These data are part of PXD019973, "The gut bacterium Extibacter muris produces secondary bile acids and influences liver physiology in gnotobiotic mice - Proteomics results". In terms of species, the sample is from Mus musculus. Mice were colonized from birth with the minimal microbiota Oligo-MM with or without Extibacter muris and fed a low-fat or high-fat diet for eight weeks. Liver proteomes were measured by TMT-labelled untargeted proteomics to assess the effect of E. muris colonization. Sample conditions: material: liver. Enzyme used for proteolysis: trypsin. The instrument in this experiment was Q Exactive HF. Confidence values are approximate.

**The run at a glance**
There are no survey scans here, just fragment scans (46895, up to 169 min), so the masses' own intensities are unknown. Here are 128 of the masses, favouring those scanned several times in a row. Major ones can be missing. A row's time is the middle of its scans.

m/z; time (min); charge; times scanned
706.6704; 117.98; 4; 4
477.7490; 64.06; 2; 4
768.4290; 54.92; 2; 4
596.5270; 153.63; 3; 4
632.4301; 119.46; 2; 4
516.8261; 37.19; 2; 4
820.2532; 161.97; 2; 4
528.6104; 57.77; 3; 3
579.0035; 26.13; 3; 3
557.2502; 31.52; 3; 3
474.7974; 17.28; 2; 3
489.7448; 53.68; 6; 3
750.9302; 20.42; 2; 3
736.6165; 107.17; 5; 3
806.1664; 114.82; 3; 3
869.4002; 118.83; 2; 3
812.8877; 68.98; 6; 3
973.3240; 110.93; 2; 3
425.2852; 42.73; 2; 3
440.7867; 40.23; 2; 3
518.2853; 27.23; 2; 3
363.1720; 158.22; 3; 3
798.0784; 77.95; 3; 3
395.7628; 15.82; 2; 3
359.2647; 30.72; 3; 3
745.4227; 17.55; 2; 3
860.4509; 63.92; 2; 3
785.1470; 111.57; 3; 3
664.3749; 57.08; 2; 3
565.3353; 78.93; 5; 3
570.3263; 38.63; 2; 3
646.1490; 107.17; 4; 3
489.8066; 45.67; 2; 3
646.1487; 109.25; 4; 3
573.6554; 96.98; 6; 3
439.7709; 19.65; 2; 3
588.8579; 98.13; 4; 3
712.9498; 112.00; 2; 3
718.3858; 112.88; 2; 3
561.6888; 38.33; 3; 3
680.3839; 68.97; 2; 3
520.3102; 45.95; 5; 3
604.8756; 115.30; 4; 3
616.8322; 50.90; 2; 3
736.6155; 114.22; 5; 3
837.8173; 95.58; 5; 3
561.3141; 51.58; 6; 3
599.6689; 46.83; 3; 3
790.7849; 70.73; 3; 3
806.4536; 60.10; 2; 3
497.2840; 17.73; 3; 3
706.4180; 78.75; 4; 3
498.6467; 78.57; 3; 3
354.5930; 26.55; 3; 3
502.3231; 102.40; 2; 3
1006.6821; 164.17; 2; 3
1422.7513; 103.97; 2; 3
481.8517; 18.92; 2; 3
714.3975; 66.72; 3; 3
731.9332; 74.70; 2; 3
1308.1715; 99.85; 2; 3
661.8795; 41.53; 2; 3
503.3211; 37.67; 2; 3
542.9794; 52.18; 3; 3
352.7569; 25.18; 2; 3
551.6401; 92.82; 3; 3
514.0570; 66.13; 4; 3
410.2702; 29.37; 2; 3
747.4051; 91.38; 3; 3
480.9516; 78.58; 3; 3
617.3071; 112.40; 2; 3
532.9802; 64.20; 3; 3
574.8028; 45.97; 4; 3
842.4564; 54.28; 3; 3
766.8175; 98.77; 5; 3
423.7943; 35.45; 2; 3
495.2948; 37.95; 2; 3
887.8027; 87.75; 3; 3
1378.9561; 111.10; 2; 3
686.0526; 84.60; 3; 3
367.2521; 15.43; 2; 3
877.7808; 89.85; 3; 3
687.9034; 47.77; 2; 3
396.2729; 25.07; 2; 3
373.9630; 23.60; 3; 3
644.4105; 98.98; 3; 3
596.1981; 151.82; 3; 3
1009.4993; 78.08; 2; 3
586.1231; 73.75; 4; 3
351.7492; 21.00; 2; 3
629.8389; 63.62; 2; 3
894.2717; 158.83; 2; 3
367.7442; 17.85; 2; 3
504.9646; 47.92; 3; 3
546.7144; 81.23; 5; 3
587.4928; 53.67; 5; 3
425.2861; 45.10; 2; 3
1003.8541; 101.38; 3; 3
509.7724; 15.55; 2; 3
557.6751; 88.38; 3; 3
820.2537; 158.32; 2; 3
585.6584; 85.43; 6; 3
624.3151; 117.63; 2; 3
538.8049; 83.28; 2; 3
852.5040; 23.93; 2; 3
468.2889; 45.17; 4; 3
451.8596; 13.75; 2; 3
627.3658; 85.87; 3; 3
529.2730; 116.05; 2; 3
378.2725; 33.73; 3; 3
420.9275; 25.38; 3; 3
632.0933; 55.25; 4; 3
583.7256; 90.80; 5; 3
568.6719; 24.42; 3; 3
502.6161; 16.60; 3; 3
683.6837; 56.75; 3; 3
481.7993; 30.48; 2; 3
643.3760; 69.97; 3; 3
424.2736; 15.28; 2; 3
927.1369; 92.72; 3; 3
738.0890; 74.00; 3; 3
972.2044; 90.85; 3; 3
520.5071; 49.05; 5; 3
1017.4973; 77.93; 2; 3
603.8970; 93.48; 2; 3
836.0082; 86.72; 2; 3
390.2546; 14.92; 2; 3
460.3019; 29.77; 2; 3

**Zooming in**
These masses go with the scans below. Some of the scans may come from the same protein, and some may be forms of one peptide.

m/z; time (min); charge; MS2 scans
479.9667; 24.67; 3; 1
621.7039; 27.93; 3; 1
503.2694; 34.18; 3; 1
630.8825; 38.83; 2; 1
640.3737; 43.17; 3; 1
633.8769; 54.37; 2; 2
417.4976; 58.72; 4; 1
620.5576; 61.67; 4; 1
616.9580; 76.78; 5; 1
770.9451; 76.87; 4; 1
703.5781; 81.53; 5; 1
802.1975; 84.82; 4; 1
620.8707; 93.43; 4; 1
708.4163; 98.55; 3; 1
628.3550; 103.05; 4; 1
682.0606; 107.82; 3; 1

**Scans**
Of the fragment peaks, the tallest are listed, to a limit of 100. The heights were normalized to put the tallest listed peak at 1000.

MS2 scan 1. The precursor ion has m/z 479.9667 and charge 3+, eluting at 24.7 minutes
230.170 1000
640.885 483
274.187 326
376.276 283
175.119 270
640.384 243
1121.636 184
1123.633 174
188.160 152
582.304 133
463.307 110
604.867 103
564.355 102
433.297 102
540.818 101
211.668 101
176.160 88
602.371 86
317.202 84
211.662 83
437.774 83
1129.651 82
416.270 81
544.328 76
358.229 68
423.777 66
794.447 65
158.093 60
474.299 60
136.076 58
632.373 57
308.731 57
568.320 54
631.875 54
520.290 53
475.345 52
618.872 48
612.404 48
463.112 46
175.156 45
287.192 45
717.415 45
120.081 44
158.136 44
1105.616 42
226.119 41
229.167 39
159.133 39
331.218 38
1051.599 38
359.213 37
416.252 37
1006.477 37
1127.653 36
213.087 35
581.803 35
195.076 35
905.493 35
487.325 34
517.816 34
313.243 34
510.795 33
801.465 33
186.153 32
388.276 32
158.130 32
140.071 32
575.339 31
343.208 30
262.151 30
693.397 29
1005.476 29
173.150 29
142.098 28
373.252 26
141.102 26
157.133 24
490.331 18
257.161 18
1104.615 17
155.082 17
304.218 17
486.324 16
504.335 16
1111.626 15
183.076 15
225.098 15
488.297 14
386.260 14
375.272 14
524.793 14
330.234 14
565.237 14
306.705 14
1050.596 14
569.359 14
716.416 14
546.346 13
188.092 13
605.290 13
Best hit: [TMT6plex]-GK[TMT6plex]TETSK[TMT6plex] (90%)
Matched peaks: cleaved tag (230.170), y1 (376.276), y2 (463.307), y3 (564.355), b4^2 (437.774), y5 (794.447), b1 (287.192), y4 (693.397), b3^2 (373.252), b5^2 (488.297), y3-H2O (546.346)

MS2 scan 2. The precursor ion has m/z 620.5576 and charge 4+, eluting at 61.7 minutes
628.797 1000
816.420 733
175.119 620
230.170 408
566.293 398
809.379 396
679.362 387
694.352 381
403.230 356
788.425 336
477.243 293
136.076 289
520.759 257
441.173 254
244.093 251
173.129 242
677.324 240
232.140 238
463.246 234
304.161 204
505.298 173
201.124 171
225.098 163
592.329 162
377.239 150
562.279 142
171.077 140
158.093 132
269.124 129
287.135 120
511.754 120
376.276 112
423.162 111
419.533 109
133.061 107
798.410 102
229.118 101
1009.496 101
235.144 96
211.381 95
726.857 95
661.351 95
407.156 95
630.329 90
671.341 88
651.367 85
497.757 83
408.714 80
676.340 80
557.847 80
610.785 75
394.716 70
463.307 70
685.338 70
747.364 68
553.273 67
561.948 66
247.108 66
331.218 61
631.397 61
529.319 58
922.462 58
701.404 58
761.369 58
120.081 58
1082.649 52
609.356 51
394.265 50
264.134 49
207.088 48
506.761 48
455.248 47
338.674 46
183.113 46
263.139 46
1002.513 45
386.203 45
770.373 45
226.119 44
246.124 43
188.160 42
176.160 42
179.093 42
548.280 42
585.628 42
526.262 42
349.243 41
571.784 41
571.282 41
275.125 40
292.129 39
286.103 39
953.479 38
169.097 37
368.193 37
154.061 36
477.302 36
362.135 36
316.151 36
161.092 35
Best hit: [TMT6plex]-FQSSHHSTDITSLDQYVER (99%)
Matched peaks: b9^2 (628.797), b5 (816.420), y1 (175.119), cleaved tag (230.170), y4 (566.293), y6 (809.379), b4 (679.362), y5 (694.352), y3 (403.230), a5 (788.425), b6^2 (477.243), imm Y (136.076), b7^2 (520.759), int HSTD (441.173), int DQ (244.093), int SL-CO (173.129), y5-NH3 (677.324), y2 (304.161), b2 (505.298), int SL (201.124), int SH (225.098), b3 (592.329), b1 (377.239), b8-H2O^2 (562.279), y1-NH3 (158.093), y2-NH3 (287.135), b7-H2O^2 (511.754), b9^3 (419.533), b5-H2O (798.410), int DI (229.118), y8 (1009.496), int YV-CO (235.144), b11-H2O^2 (726.857), b4-H2O (661.351), int DQY (407.156), a4 (651.367), b5^2 (408.714), y5-H2O (676.340), b10^2 (685.338), y7 (922.462), imm F (120.081), int QY-CO (264.134), int SH-H2O (207.088), y5-H2O^2 (338.674), int SL-H2O (183.113), int YV (263.139), y3-NH3 (386.203), b12-H2O^2 (770.373), y4-H2O (548.280), a1 (349.243), b8^2 M+1 (571.784), b8^2 (571.282), int HH (275.125), int QY (292.129), b6 (953.479), a2 (477.302), int SLD (316.151)

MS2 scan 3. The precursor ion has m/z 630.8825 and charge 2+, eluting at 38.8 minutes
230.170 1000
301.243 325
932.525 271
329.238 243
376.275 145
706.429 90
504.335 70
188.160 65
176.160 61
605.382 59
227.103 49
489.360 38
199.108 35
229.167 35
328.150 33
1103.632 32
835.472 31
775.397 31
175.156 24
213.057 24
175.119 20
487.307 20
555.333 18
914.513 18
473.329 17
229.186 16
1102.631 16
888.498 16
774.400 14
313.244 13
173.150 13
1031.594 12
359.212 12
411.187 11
Best hit: [TMT6plex]-VPETTQK[TMT6plex] (99%)
Matched peaks: cleaved tag (230.170), a1 (301.243), y6 (932.525), b1 (329.238), y1 (376.275), y4 (706.429), y2 (504.335), y3 (605.382), int PE (227.103), int PE-CO (199.108), int PET (328.150), y5 (835.472), y2-NH3 (487.307), b3 (555.333), y6-H2O (914.513)

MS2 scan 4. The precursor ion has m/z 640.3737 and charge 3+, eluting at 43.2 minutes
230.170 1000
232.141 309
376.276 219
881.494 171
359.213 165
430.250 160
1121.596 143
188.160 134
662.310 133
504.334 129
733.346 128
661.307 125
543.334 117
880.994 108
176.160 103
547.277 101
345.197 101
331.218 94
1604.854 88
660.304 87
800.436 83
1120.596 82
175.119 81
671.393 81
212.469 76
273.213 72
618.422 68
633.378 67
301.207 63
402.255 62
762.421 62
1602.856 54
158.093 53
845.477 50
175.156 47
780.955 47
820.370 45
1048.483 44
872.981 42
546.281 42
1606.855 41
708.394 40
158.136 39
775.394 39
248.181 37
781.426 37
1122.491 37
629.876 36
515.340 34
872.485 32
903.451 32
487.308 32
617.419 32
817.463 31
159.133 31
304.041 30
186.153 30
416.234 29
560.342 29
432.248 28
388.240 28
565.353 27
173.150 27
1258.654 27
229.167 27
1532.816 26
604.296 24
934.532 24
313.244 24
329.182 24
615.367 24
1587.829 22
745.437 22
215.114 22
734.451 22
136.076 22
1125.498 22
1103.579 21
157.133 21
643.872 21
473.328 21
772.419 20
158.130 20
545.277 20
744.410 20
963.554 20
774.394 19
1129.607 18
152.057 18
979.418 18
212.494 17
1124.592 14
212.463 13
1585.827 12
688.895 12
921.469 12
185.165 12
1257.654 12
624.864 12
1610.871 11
Best hit: [TMT6plex]-EALQEK[TMT6plex]EEQK[TMT6plex] (99%)
Matched peaks: cleaved tag (230.170), y1 (376.276), b1 (359.213), b2 (430.250), y2 (504.334), b3 (543.334), a1 (331.218), b5 (800.436), b4 (671.393), y3 (633.378), a2 (402.255), y4 (762.421), y9^2 (780.955), b8^2 (708.394), a3 (515.340), y2-NH3 (487.308), y5^2 (560.342), y3-H2O (615.367), y8^2 (745.437), b7^2 (643.872), b9^2 (772.419), y4-H2O (744.410), y7^2 (688.895), y6^2 (624.864)

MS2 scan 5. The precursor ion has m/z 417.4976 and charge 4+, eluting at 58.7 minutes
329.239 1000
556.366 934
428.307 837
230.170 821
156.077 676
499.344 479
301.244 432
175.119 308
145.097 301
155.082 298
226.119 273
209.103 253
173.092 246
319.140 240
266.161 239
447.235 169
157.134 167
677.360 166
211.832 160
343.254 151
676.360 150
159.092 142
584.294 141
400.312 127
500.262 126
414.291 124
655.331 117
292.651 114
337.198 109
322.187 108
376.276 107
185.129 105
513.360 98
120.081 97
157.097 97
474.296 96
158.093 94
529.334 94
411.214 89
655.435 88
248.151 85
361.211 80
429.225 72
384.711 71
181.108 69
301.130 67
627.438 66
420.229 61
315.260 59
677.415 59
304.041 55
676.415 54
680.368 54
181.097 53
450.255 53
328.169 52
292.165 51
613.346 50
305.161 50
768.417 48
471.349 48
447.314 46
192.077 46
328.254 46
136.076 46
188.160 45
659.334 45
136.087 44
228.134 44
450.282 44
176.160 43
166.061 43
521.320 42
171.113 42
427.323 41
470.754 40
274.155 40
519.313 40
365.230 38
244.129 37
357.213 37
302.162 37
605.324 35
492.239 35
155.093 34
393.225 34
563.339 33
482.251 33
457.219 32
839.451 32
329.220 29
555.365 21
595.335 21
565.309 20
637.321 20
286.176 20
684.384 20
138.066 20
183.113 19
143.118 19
Best hit: no reliable match

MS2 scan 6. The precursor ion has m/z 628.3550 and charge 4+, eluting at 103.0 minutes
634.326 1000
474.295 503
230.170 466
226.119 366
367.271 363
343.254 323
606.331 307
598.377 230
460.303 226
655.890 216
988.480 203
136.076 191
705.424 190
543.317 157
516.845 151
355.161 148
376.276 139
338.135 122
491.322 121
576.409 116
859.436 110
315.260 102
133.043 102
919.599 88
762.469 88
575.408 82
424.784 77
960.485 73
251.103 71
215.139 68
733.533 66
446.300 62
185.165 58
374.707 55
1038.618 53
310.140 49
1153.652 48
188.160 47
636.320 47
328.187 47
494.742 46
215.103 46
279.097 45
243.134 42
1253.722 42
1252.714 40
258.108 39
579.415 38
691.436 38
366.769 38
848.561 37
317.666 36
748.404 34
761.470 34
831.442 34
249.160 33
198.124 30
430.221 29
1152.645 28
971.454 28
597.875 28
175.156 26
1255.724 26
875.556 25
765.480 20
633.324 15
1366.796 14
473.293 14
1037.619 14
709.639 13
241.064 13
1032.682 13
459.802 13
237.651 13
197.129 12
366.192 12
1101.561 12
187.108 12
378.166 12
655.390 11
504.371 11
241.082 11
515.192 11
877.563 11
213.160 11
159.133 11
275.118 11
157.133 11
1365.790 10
Best hit: [TMT6plex]-LMC[Carbamidomethyl]PQEIVDYIADK[TMT6plex]K[TMT6plex] (99%)
Matched peaks: b3 (634.326), b2 (474.295), cleaved tag (230.170), int PQ (226.119), y2^2 (367.271), b1 (343.254), a3 (606.331), y6^2 (598.377), y4^2 (460.303), y7^2 (655.890), b6 (988.480), imm Y (136.076), y8^2 (705.424), y5^2 (516.845), int PQE (355.161), y1 (376.276), b5 (859.436), a1 (315.260), imm C(cam) (133.043), y4 (919.599), y3^2 (424.784), a6 (960.485), int DY-CO (251.103), int EI-CO (215.139), y2 (733.533), a2 (446.300), int IV-CO (185.165), int IVD (328.187), int VD (215.103), int DY (279.097), int EI (243.134), int QE (258.108), y3 (848.561), a5 (831.442), int PQ-CO (198.124), b6-NH3 (971.454), int DK[TMT6plex] (473.293), y5 (1032.682), b7 (1101.561), int VD-CO (187.108), int VDY (378.166), int C[Carbamidomethyl]PQE (515.192), int IV (213.160)

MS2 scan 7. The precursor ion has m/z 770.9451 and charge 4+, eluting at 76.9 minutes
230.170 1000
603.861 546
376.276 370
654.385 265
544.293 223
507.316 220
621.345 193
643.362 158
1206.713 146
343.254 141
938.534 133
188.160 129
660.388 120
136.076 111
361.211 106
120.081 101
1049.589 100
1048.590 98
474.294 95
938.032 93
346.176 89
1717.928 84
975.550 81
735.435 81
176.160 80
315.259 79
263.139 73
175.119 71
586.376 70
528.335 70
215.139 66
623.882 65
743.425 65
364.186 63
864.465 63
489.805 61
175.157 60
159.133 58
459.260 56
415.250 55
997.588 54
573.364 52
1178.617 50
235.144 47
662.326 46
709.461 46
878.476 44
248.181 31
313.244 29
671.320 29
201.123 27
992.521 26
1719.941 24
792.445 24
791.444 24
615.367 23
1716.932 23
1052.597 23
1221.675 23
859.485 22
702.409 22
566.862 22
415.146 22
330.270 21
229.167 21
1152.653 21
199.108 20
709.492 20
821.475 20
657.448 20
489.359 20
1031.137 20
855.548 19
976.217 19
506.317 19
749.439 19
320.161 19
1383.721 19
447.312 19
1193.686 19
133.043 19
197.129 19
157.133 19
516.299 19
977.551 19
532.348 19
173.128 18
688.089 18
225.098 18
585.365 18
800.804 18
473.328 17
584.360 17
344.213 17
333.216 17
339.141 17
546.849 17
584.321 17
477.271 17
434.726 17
Best hit: [TMT6plex]-LYDK[TMT6plex]IDPEK[TMT6plex]LSVNSHFMK[TMT6plex] (99%)
Matched peaks: cleaved tag (230.170), b6^2 (603.861), y1 (376.276), y3 (654.385), y2 (507.316), b3 (621.345), b6 (1206.713), b1 (343.254), y12^2 M+1 (938.534), imm Y (136.076), imm F (120.081), y12^2 (938.032), a1 (315.259), int DK[TMT6plex]I (586.376), b4^2 (489.805), y8 (1178.617), y5 (878.476), y6 (992.521), y4 M+1 (792.445), y4 (791.444), int K[TMT6plex]LSV (657.448), b2 (506.317), int YDK[TMT6plex]I (749.439), int PEK[TMT6plex] (584.360), int NSH (339.141)

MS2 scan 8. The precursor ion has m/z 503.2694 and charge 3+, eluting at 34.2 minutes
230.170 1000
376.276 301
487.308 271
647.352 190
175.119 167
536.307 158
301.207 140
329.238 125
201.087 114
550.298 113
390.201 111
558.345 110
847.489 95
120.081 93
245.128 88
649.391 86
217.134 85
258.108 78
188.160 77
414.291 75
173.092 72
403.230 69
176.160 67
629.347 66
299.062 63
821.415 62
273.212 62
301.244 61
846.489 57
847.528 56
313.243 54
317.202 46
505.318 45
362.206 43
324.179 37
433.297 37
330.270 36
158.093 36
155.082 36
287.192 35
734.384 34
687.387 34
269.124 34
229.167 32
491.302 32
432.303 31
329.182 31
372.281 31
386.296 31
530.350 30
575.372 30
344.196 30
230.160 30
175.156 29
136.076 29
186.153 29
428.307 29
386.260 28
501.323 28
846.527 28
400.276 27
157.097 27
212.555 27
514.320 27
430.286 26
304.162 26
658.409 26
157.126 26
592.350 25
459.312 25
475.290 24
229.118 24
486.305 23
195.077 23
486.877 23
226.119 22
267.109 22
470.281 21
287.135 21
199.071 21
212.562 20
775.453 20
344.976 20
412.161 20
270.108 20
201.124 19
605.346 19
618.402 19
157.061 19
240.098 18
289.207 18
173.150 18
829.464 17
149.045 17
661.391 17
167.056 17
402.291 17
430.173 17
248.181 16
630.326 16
Best hit: K[TMT6plex]EAESSPFVER (90%); or [TMT6plex]-KEAESSPFVER (10%)
The site of the modification is ambiguous.
Matched peaks (first sequence): cleaved tag (230.170), b2 (487.308), y5 (647.352), y1 (175.119), y4 (550.298), b3 (558.345), imm F (120.081), y3 (403.230), y5-H2O (629.347), y7 (821.415), y5^2 (324.179), a1 (330.270), y1-NH3 (158.093), y6 (734.384), b4 (687.387), a3 (530.350), b4^2 (344.196), y2 (304.162), a2 (459.312), b2-NH3 (470.281), y2-NH3 (287.135), y5-NH3 (630.326)

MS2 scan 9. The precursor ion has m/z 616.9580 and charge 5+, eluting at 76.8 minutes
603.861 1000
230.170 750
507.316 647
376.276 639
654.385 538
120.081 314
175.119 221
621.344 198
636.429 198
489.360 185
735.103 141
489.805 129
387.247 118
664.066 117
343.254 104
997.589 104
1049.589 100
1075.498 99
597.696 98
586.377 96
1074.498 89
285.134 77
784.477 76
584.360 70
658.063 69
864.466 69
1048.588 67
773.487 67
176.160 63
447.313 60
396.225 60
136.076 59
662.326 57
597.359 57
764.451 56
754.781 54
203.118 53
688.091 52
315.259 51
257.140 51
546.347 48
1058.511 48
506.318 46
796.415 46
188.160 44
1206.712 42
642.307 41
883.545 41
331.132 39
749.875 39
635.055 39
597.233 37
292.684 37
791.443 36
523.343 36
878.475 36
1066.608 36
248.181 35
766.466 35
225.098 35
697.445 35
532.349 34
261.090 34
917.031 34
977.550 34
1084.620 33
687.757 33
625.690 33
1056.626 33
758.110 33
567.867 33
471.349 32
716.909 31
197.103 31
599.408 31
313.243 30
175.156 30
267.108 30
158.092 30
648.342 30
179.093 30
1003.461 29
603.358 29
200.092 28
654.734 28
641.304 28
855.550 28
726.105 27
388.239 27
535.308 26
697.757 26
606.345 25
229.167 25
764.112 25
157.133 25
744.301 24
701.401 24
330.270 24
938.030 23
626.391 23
Same neutral mass as scan 7, at another charge and at about the same time. Shared peaks include that scan's b6, b6^2, y1, y2, y3, y4, y5 and y12^2.
Best hit: [TMT6plex]-LYDK[TMT6plex]IDPEK[TMT6plex]LSVNSHFMK[TMT6plex] (99%)
Matched peaks: b6^2 (603.861), cleaved tag (230.170), y2 (507.316), y1 (376.276), y3 (654.385), imm F (120.081), b3 (621.344), b13^3 (735.103), b4^2 (489.805), b11^3 (664.066), b1 (343.254), b9^3 M+1 (597.696), int DK[TMT6plex]I (586.377), int HF (285.134), int PEK[TMT6plex]LS (784.477), int PEK[TMT6plex] (584.360), y4^2 (396.225), imm Y (136.076), b9^3 (597.359), b14^3 M+1 (764.451), a1 (315.259), int HF-CO (257.140), b5^2 (546.347), b2 (506.318), b6 (1206.712), int PEK[TMT6plex]LSV (883.545), b10^3 (635.055), y4 (791.443), y5 (878.475), int SH (225.098), int PEK[TMT6plex]L (697.445), y12^3 (625.690), int K[TMT6plex]I (471.349), b8^2 (716.909), int SH-CO (197.103), b14^3 (764.112), int DK[TMT6plex]ID (701.401), y12^2 (938.030)

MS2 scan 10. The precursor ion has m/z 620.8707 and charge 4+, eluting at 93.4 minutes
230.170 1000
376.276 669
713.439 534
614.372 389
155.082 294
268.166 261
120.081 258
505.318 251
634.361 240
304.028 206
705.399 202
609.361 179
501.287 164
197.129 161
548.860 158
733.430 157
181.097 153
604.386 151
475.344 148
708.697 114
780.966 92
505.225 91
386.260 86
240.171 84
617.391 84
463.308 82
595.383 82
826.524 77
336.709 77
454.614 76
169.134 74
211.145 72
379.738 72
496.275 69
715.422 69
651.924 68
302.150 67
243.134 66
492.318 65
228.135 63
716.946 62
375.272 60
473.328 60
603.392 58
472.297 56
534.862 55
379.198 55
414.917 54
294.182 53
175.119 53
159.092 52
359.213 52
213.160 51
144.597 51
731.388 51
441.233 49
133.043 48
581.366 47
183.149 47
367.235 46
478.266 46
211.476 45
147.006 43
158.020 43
Best hit: PGIVELPTLEELK[TMT6plex]VEEVK[TMT6plex] (99%)
Matched peaks: cleaved tag (230.170), y1 (376.276), b2 (155.082), b3 (268.166), b6 (609.361), y4 (733.430), y3 (604.386), y2 (475.344), y9^2 (780.966), a3 (240.171), y6^2 (595.383), b5 (496.275), y4-H2O (715.422), y7^2 (651.924), y3-NH3^2 (294.182), int ELPT (441.233), a6 (581.366), b4 (367.235), b5-H2O (478.266)

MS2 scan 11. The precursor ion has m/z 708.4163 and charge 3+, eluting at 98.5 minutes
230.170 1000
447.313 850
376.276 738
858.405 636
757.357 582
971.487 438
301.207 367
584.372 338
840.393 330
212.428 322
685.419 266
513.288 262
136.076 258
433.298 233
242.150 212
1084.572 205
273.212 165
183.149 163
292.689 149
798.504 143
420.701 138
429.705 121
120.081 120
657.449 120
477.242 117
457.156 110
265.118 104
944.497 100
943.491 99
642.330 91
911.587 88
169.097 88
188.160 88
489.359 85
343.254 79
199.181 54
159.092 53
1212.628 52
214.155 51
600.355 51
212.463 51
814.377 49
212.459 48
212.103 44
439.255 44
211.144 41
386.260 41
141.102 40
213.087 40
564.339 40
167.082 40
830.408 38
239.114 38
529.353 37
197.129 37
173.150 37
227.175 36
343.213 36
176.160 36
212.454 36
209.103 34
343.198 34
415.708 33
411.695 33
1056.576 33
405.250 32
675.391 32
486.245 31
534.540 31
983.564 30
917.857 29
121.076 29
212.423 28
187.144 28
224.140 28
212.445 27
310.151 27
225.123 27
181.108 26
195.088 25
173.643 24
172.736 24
Best hit: [TMT6plex]-APDEDTLIQLLTHAK[TMT6plex] (90%)
Matched peaks: cleaved tag (230.170), y2 (447.313), y1 (376.276), b6 (858.405), b5 (757.357), b7 (971.487), b1 (301.207), y3 (584.372), b6-H2O (840.393), y4 (685.419), b3 (513.288), int IQ (242.150), b8 (1084.572), a1 (273.212), y3^2 (292.689), y5 (798.504), int PDED (457.156), a7 M+1 (944.497), a7 (943.491), b4 (642.330), y6 (911.587), int LI-CO (199.181), b9 (1212.628), int IQ-CO (214.155), int PD (213.087), a6 (830.408), int TH (239.114), int LI (227.175), y4^2 (343.213), int HA (209.103), a8 (1056.576), int THA (310.151), int HA-CO (181.108)

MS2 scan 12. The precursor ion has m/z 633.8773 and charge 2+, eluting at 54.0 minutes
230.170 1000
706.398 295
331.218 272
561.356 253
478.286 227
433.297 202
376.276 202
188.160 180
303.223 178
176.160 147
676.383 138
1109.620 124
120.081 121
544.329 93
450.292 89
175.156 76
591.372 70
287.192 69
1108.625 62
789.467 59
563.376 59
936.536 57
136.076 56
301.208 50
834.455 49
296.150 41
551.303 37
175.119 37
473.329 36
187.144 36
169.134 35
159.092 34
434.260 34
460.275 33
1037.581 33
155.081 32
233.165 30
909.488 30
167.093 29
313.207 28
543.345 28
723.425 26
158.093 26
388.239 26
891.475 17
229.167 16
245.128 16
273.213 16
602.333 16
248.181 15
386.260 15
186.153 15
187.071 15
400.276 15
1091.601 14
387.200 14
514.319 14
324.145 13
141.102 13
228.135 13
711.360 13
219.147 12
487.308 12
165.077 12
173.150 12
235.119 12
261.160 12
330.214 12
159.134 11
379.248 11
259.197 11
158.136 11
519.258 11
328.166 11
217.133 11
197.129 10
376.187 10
Best hit: [TMT6plex]-TFIDQGK[TMT6plex] (99%)
Matched peaks: cleaved tag (230.170), b4 (706.398), b1 (331.218), y3 (561.356), b2 (478.286), y2 (433.297), y1 (376.276), a1 (303.223), y4 (676.383), imm F (120.081), y3-NH3 (544.329), a2 (450.292), b3 (591.372), y5 (789.467), a3 (563.376), y6 (936.536), b5 (834.455), b2-H2O (460.275), int FI-CO (233.165), y3-H2O (543.345), b6 (891.475), int FI (261.160), int FID (376.187)

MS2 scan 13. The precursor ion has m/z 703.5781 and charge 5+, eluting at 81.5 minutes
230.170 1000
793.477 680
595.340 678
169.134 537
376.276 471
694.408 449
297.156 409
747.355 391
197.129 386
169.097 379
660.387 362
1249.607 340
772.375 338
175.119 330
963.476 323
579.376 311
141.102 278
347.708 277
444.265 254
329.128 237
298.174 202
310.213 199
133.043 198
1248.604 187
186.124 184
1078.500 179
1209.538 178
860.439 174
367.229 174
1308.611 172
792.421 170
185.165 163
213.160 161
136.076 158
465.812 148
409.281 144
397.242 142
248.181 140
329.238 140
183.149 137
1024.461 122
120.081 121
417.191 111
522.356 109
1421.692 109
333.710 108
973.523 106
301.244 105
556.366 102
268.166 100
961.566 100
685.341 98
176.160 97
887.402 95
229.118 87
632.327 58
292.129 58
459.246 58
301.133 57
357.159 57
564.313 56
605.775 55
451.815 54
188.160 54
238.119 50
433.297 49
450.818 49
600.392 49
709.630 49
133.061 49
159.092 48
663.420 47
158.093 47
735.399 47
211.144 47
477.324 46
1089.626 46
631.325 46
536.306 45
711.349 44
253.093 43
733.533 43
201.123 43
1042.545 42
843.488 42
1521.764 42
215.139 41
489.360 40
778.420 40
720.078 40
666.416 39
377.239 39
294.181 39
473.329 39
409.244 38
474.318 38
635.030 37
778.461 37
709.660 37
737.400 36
Best hit: [TMT6plex]-HLDVVPAQPVAPAC[Carbamidomethyl]PVLVLVGQHDSPEFHR (99%)
Matched peaks: cleaved tag (230.170), b5 (793.477), b3 (595.340), b4 (694.408), int PAQ (297.156), y6 (772.375), y1 (175.119), b4^2 (347.708), int PAC[Carbamidomethyl] (329.128), b3^2 (298.174), int PVL (310.213), imm C(cam) (133.043), y10 (1209.538), b1 (367.229), y11 (1308.611), int PVLV (409.281), b5^2 (397.242), y8 (1024.461), imm F (120.081), y12 (1421.692), int VPA (268.166), b7 (961.566), y5 (685.341), y7 (887.402), y5^3 (229.118), y3 (459.246), int C[Carbamidomethyl]PV (357.159), int PAQPVA (564.313), y1-NH3 (158.093), b8 (1089.626), b8-H2O^2 (536.306), y12^2 (711.349), a4 (666.416)

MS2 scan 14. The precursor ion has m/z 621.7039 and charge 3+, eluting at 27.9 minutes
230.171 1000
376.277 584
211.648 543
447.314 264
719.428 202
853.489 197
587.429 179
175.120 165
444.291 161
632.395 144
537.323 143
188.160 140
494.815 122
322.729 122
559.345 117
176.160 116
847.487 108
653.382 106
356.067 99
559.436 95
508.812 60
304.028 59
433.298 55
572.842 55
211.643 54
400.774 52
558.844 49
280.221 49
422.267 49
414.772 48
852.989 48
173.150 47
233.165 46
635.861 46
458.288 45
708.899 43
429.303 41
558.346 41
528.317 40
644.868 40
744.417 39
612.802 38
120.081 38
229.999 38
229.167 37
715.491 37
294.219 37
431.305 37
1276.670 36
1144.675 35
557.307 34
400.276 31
Best hit: [TMT6plex]-K[TMT6plex]GPSSTGASGQAK[TMT6plex] (99%)
Matched peaks: cleaved tag (230.171), y1 (376.277), y2 (447.314), y5 (719.428), b1 (587.429), y4 (632.395), b7^2 (537.323), b2^2 (322.729), y7 (847.487), a1 (559.436), b6^2 (508.812), b8^2 (572.842), b4^2 (414.772), b10-H2O^2 (635.861), b5^2 (458.288), b11^2 (708.899), y2-H2O (429.303), y3-NH3 (558.346), b7-H2O^2 (528.317), b10^2 (644.868), b12^2 (744.417), b1^2 (294.219), y12 (1276.670), b8 (1144.675)

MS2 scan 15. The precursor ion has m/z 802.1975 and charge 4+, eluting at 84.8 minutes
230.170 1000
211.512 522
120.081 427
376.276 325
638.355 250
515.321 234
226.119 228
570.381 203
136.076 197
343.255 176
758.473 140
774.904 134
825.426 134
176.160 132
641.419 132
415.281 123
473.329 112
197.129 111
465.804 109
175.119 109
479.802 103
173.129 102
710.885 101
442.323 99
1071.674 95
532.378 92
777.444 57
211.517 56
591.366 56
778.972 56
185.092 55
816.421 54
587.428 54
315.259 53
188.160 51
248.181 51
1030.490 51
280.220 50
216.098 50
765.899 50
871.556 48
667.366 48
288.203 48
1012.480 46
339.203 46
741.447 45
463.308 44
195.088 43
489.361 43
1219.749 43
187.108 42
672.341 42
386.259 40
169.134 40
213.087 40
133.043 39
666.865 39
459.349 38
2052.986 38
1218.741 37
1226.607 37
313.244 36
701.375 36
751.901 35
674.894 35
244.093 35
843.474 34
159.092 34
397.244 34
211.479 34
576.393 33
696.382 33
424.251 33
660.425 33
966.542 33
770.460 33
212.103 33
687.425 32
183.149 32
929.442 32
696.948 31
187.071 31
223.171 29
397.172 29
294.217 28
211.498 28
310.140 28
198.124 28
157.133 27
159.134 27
Best hit: [TMT6plex]-K[TMT6plex]IEEAMDGSETPQLFTVLPEK[TMT6plex]R (99%)
Matched peaks: cleaved tag (230.170), imm F (120.081), b7^2 (638.355), b5^2 (515.321), y4 (758.473), b10^2 (774.904), b11^2 (825.426), b3^2 (415.281), y1 (175.119), b4^2 (479.802), y7 (1071.674), y2 (532.378), y11^2 (778.972), b11-H2O^2 (816.421), b1 (587.428), b10-H2O^2 (765.899), y5 (871.556), b8^2 M+1 (667.366), int PQL (339.203), y4-NH3 (741.447), y8 M+1 (1219.749), b8^2 (666.865), y8 (1218.741), b9-H2O^2 (701.375), y11-NH3^2 (770.460), b1^2 (294.217)

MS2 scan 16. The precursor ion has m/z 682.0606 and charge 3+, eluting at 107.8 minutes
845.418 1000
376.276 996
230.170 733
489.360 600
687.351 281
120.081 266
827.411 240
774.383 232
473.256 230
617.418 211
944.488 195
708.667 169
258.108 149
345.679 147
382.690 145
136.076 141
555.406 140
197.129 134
Best hit: [TMT6plex]-DQVDSAVQELLQLK[TMT6plex] (99%)
Matched peaks: b6 (845.418), y1 (376.276), cleaved tag (230.170), y2 (489.360), b4 (687.351), b6-H2O (827.411), b5 (774.383), b2 (473.256), y3 (617.418), b7 (944.488), int QE (258.108)

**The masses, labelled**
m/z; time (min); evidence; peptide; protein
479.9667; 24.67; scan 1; [TMT6plex]-GK[TMT6plex]TETSK[TMT6plex]; Lzic
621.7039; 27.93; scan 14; [TMT6plex]-K[TMT6plex]GPSSTGASGQAK[TMT6plex]; Sltm
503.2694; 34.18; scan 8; K[TMT6plex]EAESSPFVER (site uncertain); Hsp90b1
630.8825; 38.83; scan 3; [TMT6plex]-VPETTQK[TMT6plex]; Ak3
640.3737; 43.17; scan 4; [TMT6plex]-EALQEK[TMT6plex]EEQK[TMT6plex]; Sf3b2
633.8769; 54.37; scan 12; [TMT6plex]-TFIDQGK[TMT6plex]; Ak3
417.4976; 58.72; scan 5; unlabelled; -
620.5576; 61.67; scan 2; [TMT6plex]-FQSSHHSTDITSLDQYVER; Hsp90b1
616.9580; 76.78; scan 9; [TMT6plex]-LYDK[TMT6plex]IDPEK[TMT6plex]LSVNSHFMK[TMT6plex]; Ndufab1
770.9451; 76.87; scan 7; [TMT6plex]-LYDK[TMT6plex]IDPEK[TMT6plex]LSVNSHFMK[TMT6plex]; Ndufab1
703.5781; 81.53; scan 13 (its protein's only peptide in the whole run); [TMT6plex]-HLDVVPAQPVAPAC[Carbamidomethyl]PVLVLVGQHDSPEFHR; Afmid (rests on one peptide)
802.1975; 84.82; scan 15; [TMT6plex]-K[TMT6plex]IEEAMDGSETPQLFTVLPEK[TMT6plex]R; Sf3b2
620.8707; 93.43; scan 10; PGIVELPTLEELK[TMT6plex]VEEVK[TMT6plex]; Ndufa8
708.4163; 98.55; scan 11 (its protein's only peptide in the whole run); [TMT6plex]-APDEDTLIQLLTHAK[TMT6plex]; Ptrh2 (rests on one peptide)
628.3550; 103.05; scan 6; [TMT6plex]-LMC[Carbamidomethyl]PQEIVDYIADK[TMT6plex]K[TMT6plex]; Ndufab1
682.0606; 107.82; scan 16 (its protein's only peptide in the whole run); [TMT6plex]-DQVDSAVQELLQLK[TMT6plex]; Eprs1 (rests on one peptide)

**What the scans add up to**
- Scans 2 and 8: 2 peptides of Endoplasmin (Hsp90b1, P08113). These scans cover residues 512-530 and 547-557 of its 802 residues.
- Scans 3 and 12: 2 peptides of GTP:AMP phosphotransferase AK3, mitochondrial (Ak3, Q9WTP7). These scans cover residues 58-64 and 216-222 of its 227 residues.
- Scans 4 and 15: 2 peptides of Splicing factor 3B subunit 2 (Sf3b2, Q3UJB0). These scans cover residues 521-530 and 753-774 of its 878 residues.
- Scans 6, 7 and 9: 2 peptides of Acyl carrier protein, mitochondrial (Ndufab1, Q9CR21). These scans cover residues 89-106 and 138-152 of its 156 residues.